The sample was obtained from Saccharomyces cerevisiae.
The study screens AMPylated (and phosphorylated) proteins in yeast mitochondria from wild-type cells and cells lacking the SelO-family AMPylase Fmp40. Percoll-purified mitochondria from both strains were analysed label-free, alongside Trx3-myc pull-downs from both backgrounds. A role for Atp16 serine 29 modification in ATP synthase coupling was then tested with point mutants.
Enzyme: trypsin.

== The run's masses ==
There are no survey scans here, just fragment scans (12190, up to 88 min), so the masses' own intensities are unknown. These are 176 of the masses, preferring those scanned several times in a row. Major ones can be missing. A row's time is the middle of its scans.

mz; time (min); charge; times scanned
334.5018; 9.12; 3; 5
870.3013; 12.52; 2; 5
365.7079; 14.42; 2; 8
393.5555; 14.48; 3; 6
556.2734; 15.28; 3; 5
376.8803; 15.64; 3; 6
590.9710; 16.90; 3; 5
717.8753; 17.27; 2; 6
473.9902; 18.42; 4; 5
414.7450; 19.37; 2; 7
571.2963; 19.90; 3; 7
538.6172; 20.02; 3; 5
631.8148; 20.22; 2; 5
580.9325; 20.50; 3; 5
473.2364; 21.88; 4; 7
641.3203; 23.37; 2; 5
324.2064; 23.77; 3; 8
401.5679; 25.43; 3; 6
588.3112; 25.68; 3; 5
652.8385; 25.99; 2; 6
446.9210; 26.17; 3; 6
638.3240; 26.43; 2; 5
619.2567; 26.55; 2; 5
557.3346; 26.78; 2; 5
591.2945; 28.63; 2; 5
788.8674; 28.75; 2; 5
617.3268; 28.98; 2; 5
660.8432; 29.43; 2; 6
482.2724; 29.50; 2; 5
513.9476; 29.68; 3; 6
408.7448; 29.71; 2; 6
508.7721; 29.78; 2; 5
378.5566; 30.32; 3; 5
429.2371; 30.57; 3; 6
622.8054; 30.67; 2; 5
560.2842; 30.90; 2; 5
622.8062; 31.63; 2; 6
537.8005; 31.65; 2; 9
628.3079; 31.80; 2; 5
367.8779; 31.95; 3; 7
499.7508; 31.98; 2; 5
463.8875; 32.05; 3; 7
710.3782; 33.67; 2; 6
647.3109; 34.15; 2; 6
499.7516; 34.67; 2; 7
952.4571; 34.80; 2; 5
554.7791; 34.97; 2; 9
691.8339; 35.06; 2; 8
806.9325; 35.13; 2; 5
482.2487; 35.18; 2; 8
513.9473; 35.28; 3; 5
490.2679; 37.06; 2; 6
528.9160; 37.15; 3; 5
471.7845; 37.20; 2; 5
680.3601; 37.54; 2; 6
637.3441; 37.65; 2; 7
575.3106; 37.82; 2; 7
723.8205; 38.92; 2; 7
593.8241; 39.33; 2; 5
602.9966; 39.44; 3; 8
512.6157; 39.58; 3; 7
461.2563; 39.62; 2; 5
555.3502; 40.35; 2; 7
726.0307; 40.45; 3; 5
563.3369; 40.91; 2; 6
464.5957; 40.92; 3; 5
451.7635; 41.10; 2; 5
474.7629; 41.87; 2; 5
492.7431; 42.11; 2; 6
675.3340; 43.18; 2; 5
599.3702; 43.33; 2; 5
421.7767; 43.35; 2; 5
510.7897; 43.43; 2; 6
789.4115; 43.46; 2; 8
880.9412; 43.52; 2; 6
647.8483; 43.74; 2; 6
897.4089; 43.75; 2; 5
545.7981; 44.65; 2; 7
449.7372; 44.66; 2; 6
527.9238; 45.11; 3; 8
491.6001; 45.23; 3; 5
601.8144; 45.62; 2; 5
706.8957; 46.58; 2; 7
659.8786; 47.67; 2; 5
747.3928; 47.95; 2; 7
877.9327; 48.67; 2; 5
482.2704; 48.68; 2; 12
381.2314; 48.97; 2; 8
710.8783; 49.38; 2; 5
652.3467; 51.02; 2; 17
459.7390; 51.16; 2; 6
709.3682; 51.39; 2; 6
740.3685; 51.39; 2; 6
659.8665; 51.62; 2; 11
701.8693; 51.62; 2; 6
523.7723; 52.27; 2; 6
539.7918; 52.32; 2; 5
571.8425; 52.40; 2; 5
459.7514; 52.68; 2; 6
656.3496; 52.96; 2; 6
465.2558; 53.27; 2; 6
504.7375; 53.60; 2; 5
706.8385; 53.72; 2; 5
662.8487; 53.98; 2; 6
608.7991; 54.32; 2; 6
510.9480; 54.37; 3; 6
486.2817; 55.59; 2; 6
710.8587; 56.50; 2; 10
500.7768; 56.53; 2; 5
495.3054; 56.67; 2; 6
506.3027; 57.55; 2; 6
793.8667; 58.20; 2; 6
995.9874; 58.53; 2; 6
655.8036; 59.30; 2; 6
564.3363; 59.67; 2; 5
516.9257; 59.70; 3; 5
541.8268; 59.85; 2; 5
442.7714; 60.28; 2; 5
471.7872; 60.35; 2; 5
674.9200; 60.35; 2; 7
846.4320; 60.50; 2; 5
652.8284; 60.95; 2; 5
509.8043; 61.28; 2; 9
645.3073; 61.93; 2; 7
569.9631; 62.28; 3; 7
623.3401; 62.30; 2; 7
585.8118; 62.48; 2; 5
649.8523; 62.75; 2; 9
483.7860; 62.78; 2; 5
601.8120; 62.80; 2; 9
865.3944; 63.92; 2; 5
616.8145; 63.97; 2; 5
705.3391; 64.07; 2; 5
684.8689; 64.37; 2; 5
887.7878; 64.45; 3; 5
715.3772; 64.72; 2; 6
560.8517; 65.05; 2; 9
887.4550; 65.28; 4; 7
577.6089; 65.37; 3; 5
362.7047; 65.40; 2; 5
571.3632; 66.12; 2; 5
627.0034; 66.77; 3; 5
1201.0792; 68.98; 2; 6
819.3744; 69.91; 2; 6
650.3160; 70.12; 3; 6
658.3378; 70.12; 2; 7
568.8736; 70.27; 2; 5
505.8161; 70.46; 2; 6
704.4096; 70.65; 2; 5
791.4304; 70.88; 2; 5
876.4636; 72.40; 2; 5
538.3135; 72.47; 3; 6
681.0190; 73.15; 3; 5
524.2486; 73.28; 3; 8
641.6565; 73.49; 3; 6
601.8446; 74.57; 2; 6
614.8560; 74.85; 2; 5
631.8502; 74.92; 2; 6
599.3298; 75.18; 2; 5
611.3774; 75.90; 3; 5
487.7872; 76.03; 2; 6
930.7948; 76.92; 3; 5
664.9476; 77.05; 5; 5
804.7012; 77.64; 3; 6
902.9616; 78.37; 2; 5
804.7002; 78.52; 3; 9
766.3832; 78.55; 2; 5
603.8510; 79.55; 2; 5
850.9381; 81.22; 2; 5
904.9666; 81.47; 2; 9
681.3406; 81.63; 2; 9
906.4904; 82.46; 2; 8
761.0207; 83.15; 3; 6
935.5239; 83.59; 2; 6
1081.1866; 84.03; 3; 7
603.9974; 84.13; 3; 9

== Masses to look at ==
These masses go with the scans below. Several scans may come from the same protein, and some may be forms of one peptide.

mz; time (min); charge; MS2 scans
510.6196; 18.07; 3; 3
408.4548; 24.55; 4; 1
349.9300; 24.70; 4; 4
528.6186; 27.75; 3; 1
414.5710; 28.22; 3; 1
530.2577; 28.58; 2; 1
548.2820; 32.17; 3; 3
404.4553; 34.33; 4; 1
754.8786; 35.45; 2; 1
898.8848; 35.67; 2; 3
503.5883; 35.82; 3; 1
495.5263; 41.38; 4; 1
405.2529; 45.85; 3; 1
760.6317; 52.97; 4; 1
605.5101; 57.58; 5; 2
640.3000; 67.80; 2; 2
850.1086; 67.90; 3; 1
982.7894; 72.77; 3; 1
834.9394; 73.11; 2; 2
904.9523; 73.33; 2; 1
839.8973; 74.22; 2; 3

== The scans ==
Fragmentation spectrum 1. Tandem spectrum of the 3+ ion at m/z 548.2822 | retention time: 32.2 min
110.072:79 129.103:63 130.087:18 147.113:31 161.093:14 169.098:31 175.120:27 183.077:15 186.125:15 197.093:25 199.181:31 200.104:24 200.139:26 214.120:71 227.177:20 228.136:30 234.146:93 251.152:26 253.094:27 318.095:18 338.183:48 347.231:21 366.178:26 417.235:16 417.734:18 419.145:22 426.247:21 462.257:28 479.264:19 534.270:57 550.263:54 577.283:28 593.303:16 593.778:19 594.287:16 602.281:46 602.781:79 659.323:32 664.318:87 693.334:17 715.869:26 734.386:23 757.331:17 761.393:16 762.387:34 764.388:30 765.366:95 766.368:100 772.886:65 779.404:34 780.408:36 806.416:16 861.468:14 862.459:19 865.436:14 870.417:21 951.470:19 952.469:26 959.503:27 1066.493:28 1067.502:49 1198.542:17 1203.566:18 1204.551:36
Likeliest peptide: VNLLHDSVTSDDISK 0.99
Marked peaks: [(147.113, "y1"), (234.146, "y2"), (347.231, "y3"), (462.257, "y4"), (577.283, "y5"), (664.318, "y6"), (765.366, "y7"), (951.470, "y9"), (1066.493, "y10"), (1203.566, "y11"), (602.281, "y11^2+"), (214.120, "b2"), (779.404, "b7"), (129.103, "y1-H2O"), (130.087, "y1-NH3"), (197.093, "b2-NH3"), (338.183, "b6-NH3^2+"), (761.393, "b7-H2O"), (762.387, "b7-NH3"), (186.125, "a2"), (318.095, "int(SDD)"), (366.178, "int(LHD)"), (419.145, "int(TSDD)"), (479.264, "int(LLHD)"), (110.072, "imm(H)")]

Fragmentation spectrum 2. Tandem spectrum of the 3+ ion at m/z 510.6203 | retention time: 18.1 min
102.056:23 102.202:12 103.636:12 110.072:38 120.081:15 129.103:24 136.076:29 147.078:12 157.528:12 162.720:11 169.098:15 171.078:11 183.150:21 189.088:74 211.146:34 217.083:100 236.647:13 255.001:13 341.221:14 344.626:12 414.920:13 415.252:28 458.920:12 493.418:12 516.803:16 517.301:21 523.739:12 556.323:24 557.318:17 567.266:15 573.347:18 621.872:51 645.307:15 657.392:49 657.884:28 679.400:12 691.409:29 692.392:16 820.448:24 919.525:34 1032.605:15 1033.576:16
Likeliest peptide: SEAPLIVEGHRPPK 0.99
Marked peaks: [(341.221, "y3"), (691.409, "y6"), (820.448, "y7"), (919.525, "y8"), (1032.605, "y9"), (516.803, "y9^2+"), (573.347, "y10^2+"), (621.872, "y11^2+"), (414.920, "y11^3+"), (657.392, "y12^2+"), (217.083, "b2"), (129.103, "y1-H2O"), (189.088, "a2"), (169.098, "int(AP)"), (183.150, "int(PL-CO)"), (211.146, "int(PL)"), (102.056, "imm(E)"), (110.072, "imm(H)")]

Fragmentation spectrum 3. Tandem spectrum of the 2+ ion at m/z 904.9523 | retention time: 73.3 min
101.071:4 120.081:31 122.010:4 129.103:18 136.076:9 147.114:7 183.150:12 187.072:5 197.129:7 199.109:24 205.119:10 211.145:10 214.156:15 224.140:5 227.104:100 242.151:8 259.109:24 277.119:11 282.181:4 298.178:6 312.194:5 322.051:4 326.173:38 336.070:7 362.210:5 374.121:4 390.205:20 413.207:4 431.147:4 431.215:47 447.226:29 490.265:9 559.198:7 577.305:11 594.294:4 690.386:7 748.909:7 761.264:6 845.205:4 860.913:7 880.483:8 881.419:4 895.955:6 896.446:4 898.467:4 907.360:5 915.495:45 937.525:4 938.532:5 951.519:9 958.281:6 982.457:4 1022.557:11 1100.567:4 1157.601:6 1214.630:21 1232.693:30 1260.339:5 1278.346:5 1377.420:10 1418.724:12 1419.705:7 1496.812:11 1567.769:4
Likeliest peptide: QLC[Methylthio]GEPLAAGDYLTLAK 0.90
Marked peaks: [(147.114, "y1"), (880.483, "y8"), (951.519, "y9"), (1022.557, "y10"), (1232.693, "y12"), (1567.769, "y15"), (242.151, "b2"), (129.103, "y1-H2O"), (224.140, "b2-H2O"), (374.121, "b3-NH3"), (431.147, "b4-NH3"), (559.198, "b5-H2O"), (101.071, "a1"), (214.156, "a2"), (895.955, "parent-H2O^2+"), (896.446, "parent-NH3^2+"), (136.076, "imm(Y)")]

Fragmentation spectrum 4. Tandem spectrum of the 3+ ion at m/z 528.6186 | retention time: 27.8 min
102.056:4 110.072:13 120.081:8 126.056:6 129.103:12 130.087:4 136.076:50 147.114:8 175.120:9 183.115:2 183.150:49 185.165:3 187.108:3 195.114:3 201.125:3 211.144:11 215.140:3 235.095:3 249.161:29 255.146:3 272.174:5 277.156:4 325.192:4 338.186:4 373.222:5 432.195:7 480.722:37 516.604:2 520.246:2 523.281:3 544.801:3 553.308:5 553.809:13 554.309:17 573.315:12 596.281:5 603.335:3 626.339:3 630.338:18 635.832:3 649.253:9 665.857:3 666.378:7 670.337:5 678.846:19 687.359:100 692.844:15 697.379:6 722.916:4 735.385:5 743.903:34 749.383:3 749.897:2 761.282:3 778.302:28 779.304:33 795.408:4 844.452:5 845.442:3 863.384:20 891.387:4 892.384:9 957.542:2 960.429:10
Likeliest peptide: PINNGNLFANRPTR 0.98
Marked peaks: [(175.120, "y1"), (373.222, "y3"), (544.801, "y9^2+"), (573.315, "y10^2+"), (630.338, "y11^2+"), (687.359, "y12^2+"), (743.903, "y13^2+"), (211.144, "b2"), (325.192, "b3"), (626.339, "y5-NH3"), (697.379, "y6-NH3"), (844.452, "y7-NH3"), (957.542, "y8-NH3"), (678.846, "y12-NH3^2+"), (735.385, "y13-NH3^2+"), (183.150, "a2"), (120.081, "imm(F)")]

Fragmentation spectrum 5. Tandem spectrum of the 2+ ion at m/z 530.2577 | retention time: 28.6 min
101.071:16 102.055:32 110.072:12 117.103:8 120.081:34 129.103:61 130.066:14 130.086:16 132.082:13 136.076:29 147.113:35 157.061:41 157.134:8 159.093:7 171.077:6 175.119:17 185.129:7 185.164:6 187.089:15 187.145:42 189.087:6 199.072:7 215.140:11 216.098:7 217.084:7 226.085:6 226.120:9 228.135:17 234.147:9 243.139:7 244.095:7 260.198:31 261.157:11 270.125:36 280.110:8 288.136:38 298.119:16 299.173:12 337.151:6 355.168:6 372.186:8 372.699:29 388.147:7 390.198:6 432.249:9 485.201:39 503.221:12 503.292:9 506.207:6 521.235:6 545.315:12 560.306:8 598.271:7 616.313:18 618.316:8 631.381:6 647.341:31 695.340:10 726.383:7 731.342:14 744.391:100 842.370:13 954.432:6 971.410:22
Likeliest peptide: EWPSQGDIK 0.99
Marked peaks: [(147.113, "y1"), (260.198, "y2"), (432.249, "y4"), (560.306, "y5"), (647.341, "y6"), (744.391, "y7"), (372.699, "y7^2+"), (129.103, "y1-H2O"), (130.086, "y1-NH3"), (726.383, "y7-H2O"), (298.119, "b2-H2O"), (102.055, "a1"), (288.136, "a2"), (388.147, "int(SQGD)"), (485.201, "int(PSQGD)"), (101.071, "imm(Q)"), (159.093, "imm(W)")]

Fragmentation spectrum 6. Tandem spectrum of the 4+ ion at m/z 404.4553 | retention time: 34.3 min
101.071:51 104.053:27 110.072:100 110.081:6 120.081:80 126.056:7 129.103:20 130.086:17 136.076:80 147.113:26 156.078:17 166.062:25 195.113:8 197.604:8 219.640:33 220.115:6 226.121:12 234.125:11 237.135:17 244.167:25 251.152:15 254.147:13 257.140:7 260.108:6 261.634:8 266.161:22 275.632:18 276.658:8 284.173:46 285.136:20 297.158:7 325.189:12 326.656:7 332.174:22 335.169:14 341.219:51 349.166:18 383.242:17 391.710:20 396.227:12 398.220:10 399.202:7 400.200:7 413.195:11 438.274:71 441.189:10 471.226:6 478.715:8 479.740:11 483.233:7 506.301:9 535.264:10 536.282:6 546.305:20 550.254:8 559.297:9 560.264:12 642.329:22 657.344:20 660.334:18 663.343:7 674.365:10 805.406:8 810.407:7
Likeliest peptide: IHFHQFMQYVHK 0.99
Marked peaks: [(147.113, "y1"), (284.173, "y2"), (383.242, "y3"), (546.305, "y4"), (674.365, "y5"), (805.406, "y6"), (251.152, "b2"), (398.220, "b3"), (663.343, "b5"), (332.174, "b5^2+"), (810.407, "b6"), (471.226, "b7^2+"), (129.103, "y1-H2O"), (130.086, "y1-NH3"), (266.161, "y2-H2O"), (657.344, "y5-NH3"), (400.200, "parent-NH3^4+"), (237.135, "int(VH)"), (257.140, "int(HF-CO)"), (260.108, "int(MQ)"), (285.136, "int(HF)"), (413.195, "int(FHQ)"), (550.254, "int(HFHQ)"), (560.264, "int(FHQF)"), (101.071, "imm(Q)"), (104.053, "imm(M)"), (110.072, "imm(H)"), (120.081, "imm(F)"), (136.076, "imm(Y)")]

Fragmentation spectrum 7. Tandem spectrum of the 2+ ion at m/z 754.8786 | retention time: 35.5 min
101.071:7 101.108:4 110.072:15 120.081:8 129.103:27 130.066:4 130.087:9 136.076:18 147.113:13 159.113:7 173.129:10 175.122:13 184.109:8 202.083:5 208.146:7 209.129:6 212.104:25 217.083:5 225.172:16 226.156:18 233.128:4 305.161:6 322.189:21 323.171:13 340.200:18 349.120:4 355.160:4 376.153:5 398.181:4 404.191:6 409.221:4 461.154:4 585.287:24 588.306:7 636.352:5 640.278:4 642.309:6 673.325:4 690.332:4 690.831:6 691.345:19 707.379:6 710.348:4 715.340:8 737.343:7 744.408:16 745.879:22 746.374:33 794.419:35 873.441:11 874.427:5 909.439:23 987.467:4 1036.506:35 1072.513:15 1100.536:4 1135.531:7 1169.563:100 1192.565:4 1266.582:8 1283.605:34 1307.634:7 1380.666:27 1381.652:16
Likeliest peptide: KPNPYDSANIFSR 0.98
Marked peaks: [(175.122, "y1"), (409.221, "y3"), (636.352, "y5"), (707.379, "y6"), (794.419, "y7"), (909.439, "y8"), (1072.513, "y9"), (1169.563, "y10"), (585.287, "y10^2+"), (1283.605, "y11"), (642.309, "y11^2+"), (1380.666, "y12"), (690.831, "y12^2+"), (226.156, "b2"), (340.200, "b3"), (715.340, "b6"), (987.467, "b9"), (1100.536, "b10"), (1266.582, "y11-NH3"), (208.146, "b2-H2O"), (209.129, "b2-NH3"), (322.189, "b3-H2O"), (323.171, "b3-NH3"), (101.108, "a1"), (745.879, "parent-H2O^2+"), (746.374, "parent-NH3^2+"), (184.109, "int(PN-CO)"), (212.104, "int(PN)"), (376.153, "int(PYD)"), (120.081, "imm(F)"), (136.076, "imm(Y)")]

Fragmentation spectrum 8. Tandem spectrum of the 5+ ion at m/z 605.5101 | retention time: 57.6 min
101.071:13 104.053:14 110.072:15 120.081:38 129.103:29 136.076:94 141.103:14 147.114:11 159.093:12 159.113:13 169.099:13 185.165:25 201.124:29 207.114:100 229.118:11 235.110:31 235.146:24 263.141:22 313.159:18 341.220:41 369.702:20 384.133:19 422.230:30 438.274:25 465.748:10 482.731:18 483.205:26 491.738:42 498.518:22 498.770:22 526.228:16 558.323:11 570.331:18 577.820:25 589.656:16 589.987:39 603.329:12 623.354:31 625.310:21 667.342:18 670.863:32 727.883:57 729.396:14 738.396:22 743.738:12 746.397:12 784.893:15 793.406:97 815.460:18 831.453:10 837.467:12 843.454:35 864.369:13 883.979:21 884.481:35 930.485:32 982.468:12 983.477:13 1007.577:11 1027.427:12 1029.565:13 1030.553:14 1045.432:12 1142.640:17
Likeliest peptide: DMHVPNTSYVIPAGYHVLVSPGYTHLR 0.90
Marked peaks: [(746.397, "y6"), (843.454, "y7"), (422.230, "y7^2+"), (930.485, "y8"), (465.748, "y8^2+"), (1029.565, "y9"), (1142.640, "y10"), (883.979, "y16^2+"), (589.656, "y16^3+"), (743.738, "y20^3+"), (384.133, "b3"), (483.205, "b4"), (864.369, "b8-H2O"), (1027.427, "b9-H2O"), (625.310, "int(PAGYHV)"), (104.053, "imm(M)"), (110.072, "imm(H)"), (136.076, "imm(Y)"), (884.481, "y16^2+ iso1")]

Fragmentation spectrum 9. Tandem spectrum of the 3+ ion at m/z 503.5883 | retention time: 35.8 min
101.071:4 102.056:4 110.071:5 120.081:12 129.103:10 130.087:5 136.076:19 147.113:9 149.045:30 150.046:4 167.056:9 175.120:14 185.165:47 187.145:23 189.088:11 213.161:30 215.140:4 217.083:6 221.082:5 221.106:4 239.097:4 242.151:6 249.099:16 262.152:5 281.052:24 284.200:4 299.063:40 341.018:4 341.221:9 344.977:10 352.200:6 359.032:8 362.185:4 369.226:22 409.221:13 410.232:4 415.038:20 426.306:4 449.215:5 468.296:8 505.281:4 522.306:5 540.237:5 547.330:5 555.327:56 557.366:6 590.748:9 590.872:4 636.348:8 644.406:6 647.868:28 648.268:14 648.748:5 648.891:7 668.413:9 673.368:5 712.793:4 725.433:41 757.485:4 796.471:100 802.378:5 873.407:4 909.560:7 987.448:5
The same neutral mass as scan 7, at another charge and at about the same time. The peaks in common include scan 7's b9, y1, y3 and y5.
Likeliest peptide: KPNPYDSANIFSR 0.90
Marked peaks: [(175.120, "y1"), (262.152, "y2"), (409.221, "y3"), (522.306, "y4"), (636.348, "y5"), (802.378, "b7"), (873.407, "b8"), (987.448, "b9"), (505.281, "y4-NH3"), (120.081, "imm(F)"), (136.076, "imm(Y)")]

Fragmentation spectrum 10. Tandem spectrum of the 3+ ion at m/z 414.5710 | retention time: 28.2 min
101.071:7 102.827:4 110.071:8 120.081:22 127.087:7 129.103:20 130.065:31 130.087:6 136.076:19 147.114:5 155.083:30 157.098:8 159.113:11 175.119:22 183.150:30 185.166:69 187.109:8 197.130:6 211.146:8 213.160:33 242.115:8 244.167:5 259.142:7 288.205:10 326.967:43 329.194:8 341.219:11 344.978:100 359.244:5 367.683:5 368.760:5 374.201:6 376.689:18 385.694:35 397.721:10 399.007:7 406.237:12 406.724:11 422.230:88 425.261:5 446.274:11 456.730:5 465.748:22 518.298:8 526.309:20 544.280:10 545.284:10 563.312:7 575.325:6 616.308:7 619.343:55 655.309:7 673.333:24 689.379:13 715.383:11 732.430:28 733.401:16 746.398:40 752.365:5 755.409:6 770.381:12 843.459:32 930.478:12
Relative to scan 8, this peptide measures about 1781.82 Da lighter. Recurring here: that scan's y6, y7, y7^2+, y8 and y8^2+.
Likeliest peptide: VLVSPGYTHLR 0.99
Marked peaks: [(175.119, "y1"), (288.205, "y2"), (425.261, "y3"), (526.309, "y4"), (689.379, "y5"), (746.398, "y6"), (843.459, "y7"), (422.230, "y7^2+"), (930.478, "y8"), (465.748, "y8^2+"), (213.160, "b2"), (456.730, "y8-H2O^2+"), (563.312, "y10-NH3^2+"), (185.166, "a2"), (242.115, "int(SPG)"), (110.071, "imm(H)"), (136.076, "imm(Y)")]

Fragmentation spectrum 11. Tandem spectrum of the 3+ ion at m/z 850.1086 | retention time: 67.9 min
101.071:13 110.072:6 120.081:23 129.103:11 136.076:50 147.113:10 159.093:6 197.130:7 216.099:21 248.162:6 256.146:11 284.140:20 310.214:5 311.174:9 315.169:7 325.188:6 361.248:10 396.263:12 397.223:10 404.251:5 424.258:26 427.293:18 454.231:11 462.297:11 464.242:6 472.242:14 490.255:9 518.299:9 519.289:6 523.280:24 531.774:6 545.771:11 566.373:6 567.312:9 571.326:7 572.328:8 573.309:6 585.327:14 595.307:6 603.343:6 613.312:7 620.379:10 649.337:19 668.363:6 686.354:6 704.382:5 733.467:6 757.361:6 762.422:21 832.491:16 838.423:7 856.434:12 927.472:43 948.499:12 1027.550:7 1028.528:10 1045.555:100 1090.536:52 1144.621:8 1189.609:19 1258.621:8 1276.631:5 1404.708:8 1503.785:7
Likeliest peptide: GFATVHGSVAYVSQVPWIMNGTVK 0.99
Marked peaks: [(147.113, "y1"), (404.251, "y4"), (518.299, "y5"), (649.337, "y6"), (762.422, "y7"), (948.499, "y8"), (1045.555, "y9"), (523.280, "y9^2+"), (1144.621, "y10"), (613.312, "b6"), (757.361, "b8"), (856.434, "b9"), (927.472, "b10"), (464.242, "b10^2+"), (1090.536, "b11"), (545.771, "b11^2+"), (1189.609, "b12"), (595.307, "b12^2+"), (1276.631, "b13"), (1404.708, "b14"), (129.103, "y1-H2O"), (1027.550, "y9-H2O"), (1028.528, "y9-NH3"), (838.423, "b9-H2O"), (1258.621, "b13-H2O"), (197.130, "int(VP)"), (216.099, "int(SQ)"), (256.146, "int(PW-CO)"), (284.140, "int(PW)"), (315.169, "int(VSQ)"), (325.188, "int(QVP)"), (397.223, "int(PWI)"), (101.071, "imm(Q)"), (110.072, "imm(H)"), (120.081, "imm(F)"), (136.076, "imm(Y)"), (159.093, "imm(W)")]

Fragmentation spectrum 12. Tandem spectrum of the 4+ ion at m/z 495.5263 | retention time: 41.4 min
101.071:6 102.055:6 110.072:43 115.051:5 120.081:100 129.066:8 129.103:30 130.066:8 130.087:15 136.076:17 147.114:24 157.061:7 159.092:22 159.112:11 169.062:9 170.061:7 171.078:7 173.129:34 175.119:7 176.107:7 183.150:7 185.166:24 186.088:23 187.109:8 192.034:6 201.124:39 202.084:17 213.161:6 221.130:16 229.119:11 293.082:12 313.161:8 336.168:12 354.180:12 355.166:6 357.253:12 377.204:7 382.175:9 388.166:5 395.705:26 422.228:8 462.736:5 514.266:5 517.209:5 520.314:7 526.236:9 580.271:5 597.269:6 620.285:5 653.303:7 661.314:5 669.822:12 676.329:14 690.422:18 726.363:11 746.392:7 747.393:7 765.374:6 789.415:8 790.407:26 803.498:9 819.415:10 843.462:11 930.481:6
Relative to scan 10, the neutral mass is about 737.38 Da heavier. Shared peaks include scan 10's b2, y1, y6, y7, y7^2+ and y8.
Likeliest peptide: VIPAGYHVLVSPGYTHLR 0.60; alternatively something unlisted 0.40
Marked peaks: [(175.119, "y1"), (176.107, "y4^3+"), (746.392, "y6"), (843.462, "y7"), (422.228, "y7^2+"), (930.481, "y8"), (213.161, "b2"), (185.166, "a2"), (110.072, "imm(H)"), (136.076, "imm(Y)")]

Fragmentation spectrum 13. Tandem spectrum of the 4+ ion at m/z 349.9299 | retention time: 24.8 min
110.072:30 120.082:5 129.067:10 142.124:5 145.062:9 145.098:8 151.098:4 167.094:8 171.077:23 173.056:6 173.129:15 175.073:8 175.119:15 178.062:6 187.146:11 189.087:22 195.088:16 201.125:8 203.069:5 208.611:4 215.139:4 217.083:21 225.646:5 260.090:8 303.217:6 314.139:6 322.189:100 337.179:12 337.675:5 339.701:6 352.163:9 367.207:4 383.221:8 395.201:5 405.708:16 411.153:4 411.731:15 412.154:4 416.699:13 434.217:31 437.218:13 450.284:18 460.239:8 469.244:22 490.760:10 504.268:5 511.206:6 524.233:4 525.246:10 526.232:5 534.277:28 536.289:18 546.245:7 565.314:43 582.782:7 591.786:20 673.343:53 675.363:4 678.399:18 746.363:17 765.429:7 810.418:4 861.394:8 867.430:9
Likeliest peptide: LTDSLGHHVDFR 0.99
Marked peaks: [(175.119, "y1"), (322.189, "y2"), (437.218, "y3"), (536.289, "y4"), (673.343, "y5"), (337.179, "y5^2+"), (810.418, "y6"), (405.708, "y6^2+"), (867.430, "y7"), (434.217, "y7^2+"), (490.760, "y8^2+"), (534.277, "y9^2+"), (591.786, "y10^2+"), (215.139, "b2"), (582.782, "y10-H2O^2+"), (187.146, "a2"), (167.094, "int(GH-CO)"), (173.129, "int(SL-CO)"), (175.073, "int(DS-CO)"), (189.087, "int(TD-CO)"), (195.088, "int(GH)"), (201.125, "int(SL)"), (203.069, "int(DS)"), (217.083, "int(TD)"), (352.163, "int(HVD)"), (110.072, "imm(H)"), (120.082, "imm(F)")]

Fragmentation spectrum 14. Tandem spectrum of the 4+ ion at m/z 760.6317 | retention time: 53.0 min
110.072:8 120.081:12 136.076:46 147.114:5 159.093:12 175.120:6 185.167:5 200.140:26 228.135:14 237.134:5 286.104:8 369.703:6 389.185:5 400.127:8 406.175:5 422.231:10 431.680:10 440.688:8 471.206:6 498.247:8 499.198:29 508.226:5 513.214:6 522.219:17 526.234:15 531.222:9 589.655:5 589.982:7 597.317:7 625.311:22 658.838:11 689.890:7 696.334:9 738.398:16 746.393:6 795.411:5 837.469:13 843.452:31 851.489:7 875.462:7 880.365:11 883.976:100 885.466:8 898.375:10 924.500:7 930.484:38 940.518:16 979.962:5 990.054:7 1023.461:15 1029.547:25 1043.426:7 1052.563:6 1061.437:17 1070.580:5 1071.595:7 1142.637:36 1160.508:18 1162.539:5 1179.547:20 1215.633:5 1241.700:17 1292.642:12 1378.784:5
Against scan 8, the neutral mass is about 15.98 Da heavier. Shared peaks include that scan's y6, y7, y7^2+, y8, y9, y10, y16^2+ and y16^3+. Shifted by that mass: scan 8's b3 to 400.127, b4 to 499.198.
Likeliest peptide: DM[Oxidation]HVPNTSYVIPAGYHVLVSPGYTHLR 0.98
Marked peaks: [(175.120, "y1"), (746.393, "y6"), (843.452, "y7"), (422.231, "y7^2+"), (930.484, "y8"), (1029.547, "y9"), (1142.637, "y10"), (1241.700, "y11"), (1378.784, "y12"), (689.890, "y12^2+"), (883.976, "y16^2+"), (589.655, "y16^3+"), (940.518, "y17^2+"), (990.054, "y18^2+"), (1071.595, "y19^2+"), (400.127, "b3"), (499.198, "b4"), (406.175, "b7^2+"), (898.375, "b8"), (1061.437, "b9"), (531.222, "b9^2+"), (1160.508, "b10"), (875.462, "y16-NH3^2+"), (880.365, "b8-H2O"), (440.688, "b8-H2O^2+"), (1043.426, "b9-H2O"), (522.219, "b9-H2O^2+"), (471.206, "a4"), (237.134, "int(HV)"), (389.185, "int(PAGY)"), (625.311, "int(PAGYHV)"), (110.072, "imm(H)"), (136.076, "imm(Y)")]

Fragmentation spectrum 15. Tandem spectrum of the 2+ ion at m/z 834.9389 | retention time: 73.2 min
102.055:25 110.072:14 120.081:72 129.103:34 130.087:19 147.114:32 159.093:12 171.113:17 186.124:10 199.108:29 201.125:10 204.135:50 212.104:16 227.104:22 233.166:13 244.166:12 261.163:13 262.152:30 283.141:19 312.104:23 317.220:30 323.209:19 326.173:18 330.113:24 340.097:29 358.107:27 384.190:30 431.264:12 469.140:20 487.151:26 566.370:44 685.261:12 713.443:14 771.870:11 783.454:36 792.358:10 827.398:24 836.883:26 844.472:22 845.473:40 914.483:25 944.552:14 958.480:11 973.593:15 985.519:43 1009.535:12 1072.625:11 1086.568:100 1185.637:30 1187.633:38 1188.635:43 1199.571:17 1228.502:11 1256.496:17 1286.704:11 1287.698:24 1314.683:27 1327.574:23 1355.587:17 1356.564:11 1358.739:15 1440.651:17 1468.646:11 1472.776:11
Likeliest peptide: TPNAVDQVGGWLNGLK 0.85; alternatively something unlisted 0.15
Marked peaks: [(147.114, "y1"), (317.220, "y3"), (431.264, "y4"), (844.472, "y8"), (199.108, "b2"), (384.190, "b4"), (129.103, "y1-H2O"), (130.087, "y1-NH3"), (171.113, "a2"), (159.093, "imm(W)")]

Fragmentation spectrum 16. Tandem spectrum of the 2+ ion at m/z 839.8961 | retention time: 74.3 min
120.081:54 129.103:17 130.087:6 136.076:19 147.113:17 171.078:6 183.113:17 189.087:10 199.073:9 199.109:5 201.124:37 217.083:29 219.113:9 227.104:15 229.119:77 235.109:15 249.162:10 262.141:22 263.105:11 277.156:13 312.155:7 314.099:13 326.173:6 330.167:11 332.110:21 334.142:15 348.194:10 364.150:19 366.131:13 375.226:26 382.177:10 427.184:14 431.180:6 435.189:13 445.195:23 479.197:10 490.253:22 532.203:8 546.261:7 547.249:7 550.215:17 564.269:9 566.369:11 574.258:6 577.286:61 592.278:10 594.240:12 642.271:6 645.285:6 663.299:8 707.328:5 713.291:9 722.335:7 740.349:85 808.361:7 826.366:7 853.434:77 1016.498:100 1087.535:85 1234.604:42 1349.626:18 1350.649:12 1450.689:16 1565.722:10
Likeliest peptide: LDTDFAYLYSDLDK 0.99
Marked peaks: [(147.113, "y1"), (262.141, "y2"), (375.226, "y3"), (490.253, "y4"), (577.286, "y5"), (740.349, "y6"), (853.434, "y7"), (1016.498, "y8"), (1087.535, "y9"), (1234.604, "y10"), (1349.626, "y11"), (1450.689, "y12"), (229.119, "b2"), (330.167, "b3"), (445.195, "b4"), (663.299, "b6"), (826.366, "b7"), (129.103, "y1-H2O"), (130.087, "y1-NH3"), (722.335, "y6-H2O"), (312.155, "b3-H2O"), (427.184, "b4-H2O"), (574.258, "b5-H2O"), (645.285, "b6-H2O"), (808.361, "b7-H2O"), (201.124, "a2"), (189.087, "int(DT-CO)"), (199.073, "int(DT-H2O)"), (217.083, "int(DT)"), (219.113, "int(FA)"), (235.109, "int(AY)"), (249.162, "int(YL-CO)"), (263.105, "int(DF)"), (277.156, "int(YL)"), (314.099, "int(DTD-H2O)"), (332.110, "int(DTD)"), (334.142, "int(DFA)"), (348.194, "int(AYL)"), (364.150, "int(TDF)"), (366.131, "int(YSD)"), (382.177, "int(FAY)"), (431.180, "int(SDLD)"), (435.189, "int(TDFA)"), (120.081, "imm(F)"), (136.076, "imm(Y)")]

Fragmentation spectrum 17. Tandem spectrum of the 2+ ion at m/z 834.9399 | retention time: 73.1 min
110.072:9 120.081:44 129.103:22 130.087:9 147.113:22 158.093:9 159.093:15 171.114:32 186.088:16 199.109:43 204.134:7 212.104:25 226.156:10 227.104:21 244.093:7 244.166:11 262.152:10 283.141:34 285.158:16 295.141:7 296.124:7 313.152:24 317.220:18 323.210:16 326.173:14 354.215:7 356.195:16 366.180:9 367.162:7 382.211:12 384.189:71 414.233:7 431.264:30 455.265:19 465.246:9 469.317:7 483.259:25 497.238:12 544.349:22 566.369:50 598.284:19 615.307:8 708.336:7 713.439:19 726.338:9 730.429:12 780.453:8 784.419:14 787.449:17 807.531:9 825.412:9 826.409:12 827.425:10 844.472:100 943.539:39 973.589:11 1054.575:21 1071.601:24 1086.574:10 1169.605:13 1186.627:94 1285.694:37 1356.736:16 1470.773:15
The same precursor as scan 15 and at about the same time. Recurring here: that scan's b2, b4, y1, y3, y4 and y8.
Likeliest peptide: TPNAVDQVGGWLNGLK 0.99
Marked peaks: [(147.113, "y1"), (317.220, "y3"), (431.264, "y4"), (544.349, "y5"), (730.429, "y6"), (787.449, "y7"), (844.472, "y8"), (943.539, "y9"), (1071.601, "y10"), (1186.627, "y11"), (1285.694, "y12"), (1356.736, "y13"), (1470.773, "y14"), (784.419, "y15^2+"), (199.109, "b2"), (313.152, "b3"), (384.189, "b4"), (483.259, "b5"), (598.284, "b6"), (726.338, "b7"), (825.412, "b8"), (129.103, "y1-H2O"), (130.087, "y1-NH3"), (414.233, "y4-NH3"), (1054.575, "y10-NH3"), (1169.605, "y11-NH3"), (295.141, "b3-H2O"), (296.124, "b3-NH3"), (366.180, "b4-H2O"), (367.162, "b4-NH3"), (465.246, "b5-H2O"), (708.336, "b7-H2O"), (171.114, "a2"), (285.158, "a3"), (356.195, "a4"), (455.265, "a5"), (158.093, "int(NA-CO)"), (186.088, "int(NA)"), (212.104, "int(PN)"), (244.093, "int(DQ)"), (283.141, "int(PNA)"), (382.211, "int(PNAV)"), (497.238, "int(PNAVD)"), (159.093, "imm(W)")]

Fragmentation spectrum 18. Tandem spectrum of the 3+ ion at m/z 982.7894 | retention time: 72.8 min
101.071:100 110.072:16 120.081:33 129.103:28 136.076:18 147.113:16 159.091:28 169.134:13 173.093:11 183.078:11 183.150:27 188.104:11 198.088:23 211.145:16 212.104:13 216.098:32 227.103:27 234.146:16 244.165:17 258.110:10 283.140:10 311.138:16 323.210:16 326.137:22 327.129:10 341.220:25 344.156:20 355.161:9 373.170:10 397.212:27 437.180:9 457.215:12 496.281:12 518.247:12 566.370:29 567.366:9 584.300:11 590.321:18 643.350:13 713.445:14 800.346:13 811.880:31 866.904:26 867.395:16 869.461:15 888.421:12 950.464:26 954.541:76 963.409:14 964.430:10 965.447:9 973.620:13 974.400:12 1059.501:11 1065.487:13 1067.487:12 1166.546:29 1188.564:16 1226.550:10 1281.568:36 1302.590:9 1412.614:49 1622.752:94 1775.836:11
Likeliest peptide: EAGASGVELWSQVQAMDQEQAFHNWK 0.60; alternatively something unlisted 0.40
Marked peaks: [(147.113, "y1"), (584.300, "y4"), (1059.501, "y8"), (1302.590, "y10"), (258.110, "b3"), (129.103, "y1-H2O"), (457.215, "y7-NH3^2+"), (965.447, "y16-NH3^2+"), (183.078, "b2-H2O"), (311.138, "b4-H2O"), (173.093, "a2"), (101.071, "imm(Q)"), (110.072, "imm(H)"), (120.081, "imm(F)"), (159.091, "imm(W)")]

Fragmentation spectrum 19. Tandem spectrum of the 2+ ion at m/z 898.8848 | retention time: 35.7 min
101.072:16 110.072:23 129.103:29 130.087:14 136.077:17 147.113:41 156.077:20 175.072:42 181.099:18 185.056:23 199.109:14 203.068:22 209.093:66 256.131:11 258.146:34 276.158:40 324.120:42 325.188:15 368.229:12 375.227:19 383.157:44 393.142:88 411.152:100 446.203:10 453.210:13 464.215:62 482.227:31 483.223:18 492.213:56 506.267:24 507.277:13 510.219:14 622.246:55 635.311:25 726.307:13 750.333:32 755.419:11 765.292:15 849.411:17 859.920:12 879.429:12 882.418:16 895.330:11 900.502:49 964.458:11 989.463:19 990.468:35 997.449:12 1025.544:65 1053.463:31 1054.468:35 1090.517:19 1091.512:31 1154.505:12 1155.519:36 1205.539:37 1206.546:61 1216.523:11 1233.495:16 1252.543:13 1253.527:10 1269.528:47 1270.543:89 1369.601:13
Likeliest peptide: EPDSVDTGM[Oxidation]VDEMVEK 0.99
Marked peaks: [(147.113, "y1"), (276.158, "y2"), (375.227, "y3"), (506.267, "y4"), (635.311, "y5"), (750.333, "y6"), (849.411, "y7"), (1053.463, "y9"), (1154.505, "y10"), (1269.528, "y11"), (129.103, "y1-H2O"), (130.087, "y1-NH3"), (258.146, "y2-H2O"), (989.463, "y9-CH4SO"), (1090.517, "y10-CH4SO"), (1205.539, "y11-CH4SO"), (209.093, "b2-H2O"), (324.120, "b3-H2O"), (411.152, "b4-H2O"), (510.219, "b5-H2O"), (726.307, "b7-H2O"), (199.109, "a2"), (1054.468, "y9 iso1")]

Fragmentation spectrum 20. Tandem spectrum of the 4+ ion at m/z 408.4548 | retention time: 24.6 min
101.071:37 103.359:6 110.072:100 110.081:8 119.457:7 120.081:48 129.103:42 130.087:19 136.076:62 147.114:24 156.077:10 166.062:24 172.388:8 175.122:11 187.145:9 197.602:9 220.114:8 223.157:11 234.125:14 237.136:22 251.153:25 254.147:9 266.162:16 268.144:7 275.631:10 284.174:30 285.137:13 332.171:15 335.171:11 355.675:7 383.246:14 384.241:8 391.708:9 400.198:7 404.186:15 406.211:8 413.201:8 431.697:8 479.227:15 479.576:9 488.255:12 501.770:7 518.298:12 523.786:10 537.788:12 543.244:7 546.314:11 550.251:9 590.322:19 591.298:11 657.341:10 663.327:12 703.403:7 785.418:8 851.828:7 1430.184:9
Relative to scan 6, the neutral mass is about 16.00 Da heavier. Recurring here: that scan's b2, b5^2+, y1, y2, y3 and y4. Shifted by that mass, divided by the ion's charge: scan 6's b7^2+ to 479.227.
Likeliest peptide: IHFHQFM[Oxidation]QYVHK 0.99
Marked peaks: [(147.114, "y1"), (284.174, "y2"), (383.246, "y3"), (546.314, "y4"), (251.153, "b2"), (268.144, "b4^2+"), (663.327, "b5"), (332.171, "b5^2+"), (479.227, "b7^2+"), (543.244, "b8^2+"), (129.103, "y1-H2O"), (130.087, "y1-NH3"), (266.162, "y2-H2O"), (657.341, "y5-NH3"), (223.157, "a2"), (237.136, "int(VH)"), (285.137, "int(HF)"), (400.198, "int(YVH)"), (101.071, "imm(Q)"), (110.072, "imm(H)"), (120.081, "imm(F)"), (136.076, "imm(Y)")]

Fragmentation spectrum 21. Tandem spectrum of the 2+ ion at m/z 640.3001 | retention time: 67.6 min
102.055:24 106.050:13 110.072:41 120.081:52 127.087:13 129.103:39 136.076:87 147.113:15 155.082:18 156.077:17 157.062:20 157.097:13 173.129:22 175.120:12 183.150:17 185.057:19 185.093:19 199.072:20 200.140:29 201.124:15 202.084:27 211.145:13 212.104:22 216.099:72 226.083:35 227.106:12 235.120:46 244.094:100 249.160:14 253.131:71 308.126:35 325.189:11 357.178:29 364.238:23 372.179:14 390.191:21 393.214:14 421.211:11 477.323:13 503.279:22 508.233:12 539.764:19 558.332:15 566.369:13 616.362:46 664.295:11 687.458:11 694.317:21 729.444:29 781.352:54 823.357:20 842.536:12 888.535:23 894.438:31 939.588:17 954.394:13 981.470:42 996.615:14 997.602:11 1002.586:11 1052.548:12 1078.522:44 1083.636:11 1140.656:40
Likeliest peptide: SNPSLSWAIC[Methylthio]R 0.99
Marked peaks: [(175.120, "y1"), (508.233, "y4"), (694.317, "y5"), (781.352, "y6"), (894.438, "y7"), (981.470, "y8"), (1078.522, "y9"), (539.764, "y9^2+"), (202.084, "b2"), (185.057, "b2-NH3")]

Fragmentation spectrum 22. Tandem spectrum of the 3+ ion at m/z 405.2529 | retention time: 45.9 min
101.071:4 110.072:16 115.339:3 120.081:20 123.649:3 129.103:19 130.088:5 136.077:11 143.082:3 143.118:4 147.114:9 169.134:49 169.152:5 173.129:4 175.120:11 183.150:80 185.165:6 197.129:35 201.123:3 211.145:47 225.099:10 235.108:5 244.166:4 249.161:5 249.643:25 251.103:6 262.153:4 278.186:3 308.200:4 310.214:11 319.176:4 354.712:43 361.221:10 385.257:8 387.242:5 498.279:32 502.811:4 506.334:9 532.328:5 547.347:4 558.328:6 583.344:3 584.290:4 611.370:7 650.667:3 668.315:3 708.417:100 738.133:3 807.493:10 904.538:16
Likeliest peptide: PIVPVPIHVSR 0.99
Marked peaks: [(175.120, "y1"), (262.153, "y2"), (361.221, "y3"), (498.279, "y4"), (249.643, "y4^2+"), (611.370, "y5"), (708.417, "y6"), (354.712, "y6^2+"), (807.493, "y7"), (904.538, "y8"), (211.145, "b2"), (310.214, "b3"), (506.334, "b5"), (183.150, "a2"), (169.134, "int(VP-CO)"), (197.129, "int(VP)"), (110.072, "imm(H)")]

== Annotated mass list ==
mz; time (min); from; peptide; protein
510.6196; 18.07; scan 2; SEAPLIVEGHRPPK; YCF1
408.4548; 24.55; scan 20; IHFHQFM[Oxidation]QYVHK; AFG1
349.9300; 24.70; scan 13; LTDSLGHHVDFR; HSP78
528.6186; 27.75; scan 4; PINNGNLFANRPTR; GPI16
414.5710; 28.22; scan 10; VLVSPGYTHLR; ERG11
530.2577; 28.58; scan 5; EWPSQGDIK; YCF1
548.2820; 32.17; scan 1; VNLLHDSVTSDDISK; HSP78
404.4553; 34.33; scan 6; IHFHQFMQYVHK; AFG1
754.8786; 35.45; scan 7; KPNPYDSANIFSR; YCF1
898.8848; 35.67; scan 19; EPDSVDTGM[Oxidation]VDEMVEK; AFG1
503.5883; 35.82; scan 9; KPNPYDSANIFSR; YCF1
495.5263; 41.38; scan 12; VIPAGYHVLVSPGYTHLR (uncertain); ERG11, if the peptide is right
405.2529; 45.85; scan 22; PIVPVPIHVSR; GPI16
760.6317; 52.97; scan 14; DM[Oxidation]HVPNTSYVIPAGYHVLVSPGYTHLR; ERG11
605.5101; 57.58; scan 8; DMHVPNTSYVIPAGYHVLVSPGYTHLR; ERG11
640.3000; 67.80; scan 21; SNPSLSWAIC[Methylthio]R; YCF1
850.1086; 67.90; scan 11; GFATVHGSVAYVSQVPWIMNGTVK; YCF1
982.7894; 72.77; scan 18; EAGASGVELWSQVQAMDQEQAFHNWK (uncertain); GPI16, if the peptide is right
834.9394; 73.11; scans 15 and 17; TPNAVDQVGGWLNGLK; AFG1
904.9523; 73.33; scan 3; QLC[Methylthio]GEPLAAGDYLTLAK; AFG1
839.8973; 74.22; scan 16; LDTDFAYLYSDLDK; ERG11

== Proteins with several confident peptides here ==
- Scans 1 and 13: 2 peptides of Heat shock protein 78, mitochondrial (HSP78, P33416). These scans cover residues 460-474 and 635-646 of its 811 residues.
- Scans 2, 5, 7, 9, 11 and 21: 5 peptides of Metal resistance protein YCF1 (YCF1, P39109). These scans cover residues 208-220, 271-281, 685-708 and 1251-1273 of its 1515 residues.
- Scans 3, 6, 15, 17, 19 and 20: 4 peptides of Protein AFG1 (AFG1, P32317). These scans cover residues 79-94, 152-163, 366-382 and 450-465 of its 509 residues.
- Scans 4 and 22: 2 peptides of GPI transamidase component GPI16 (GPI16, P38875). These scans cover residues 321-334 and 389-399 of its 610 residues. Scan 18 may belong here too.
- Scans 8, 10, 14 and 16: 3 peptides of Lanosterol 14-alpha demethylase CYP51 (ERG11, P10614). These scans cover residues 221-234 and 390-416 of its 530 residues. Scan 12 may belong here too.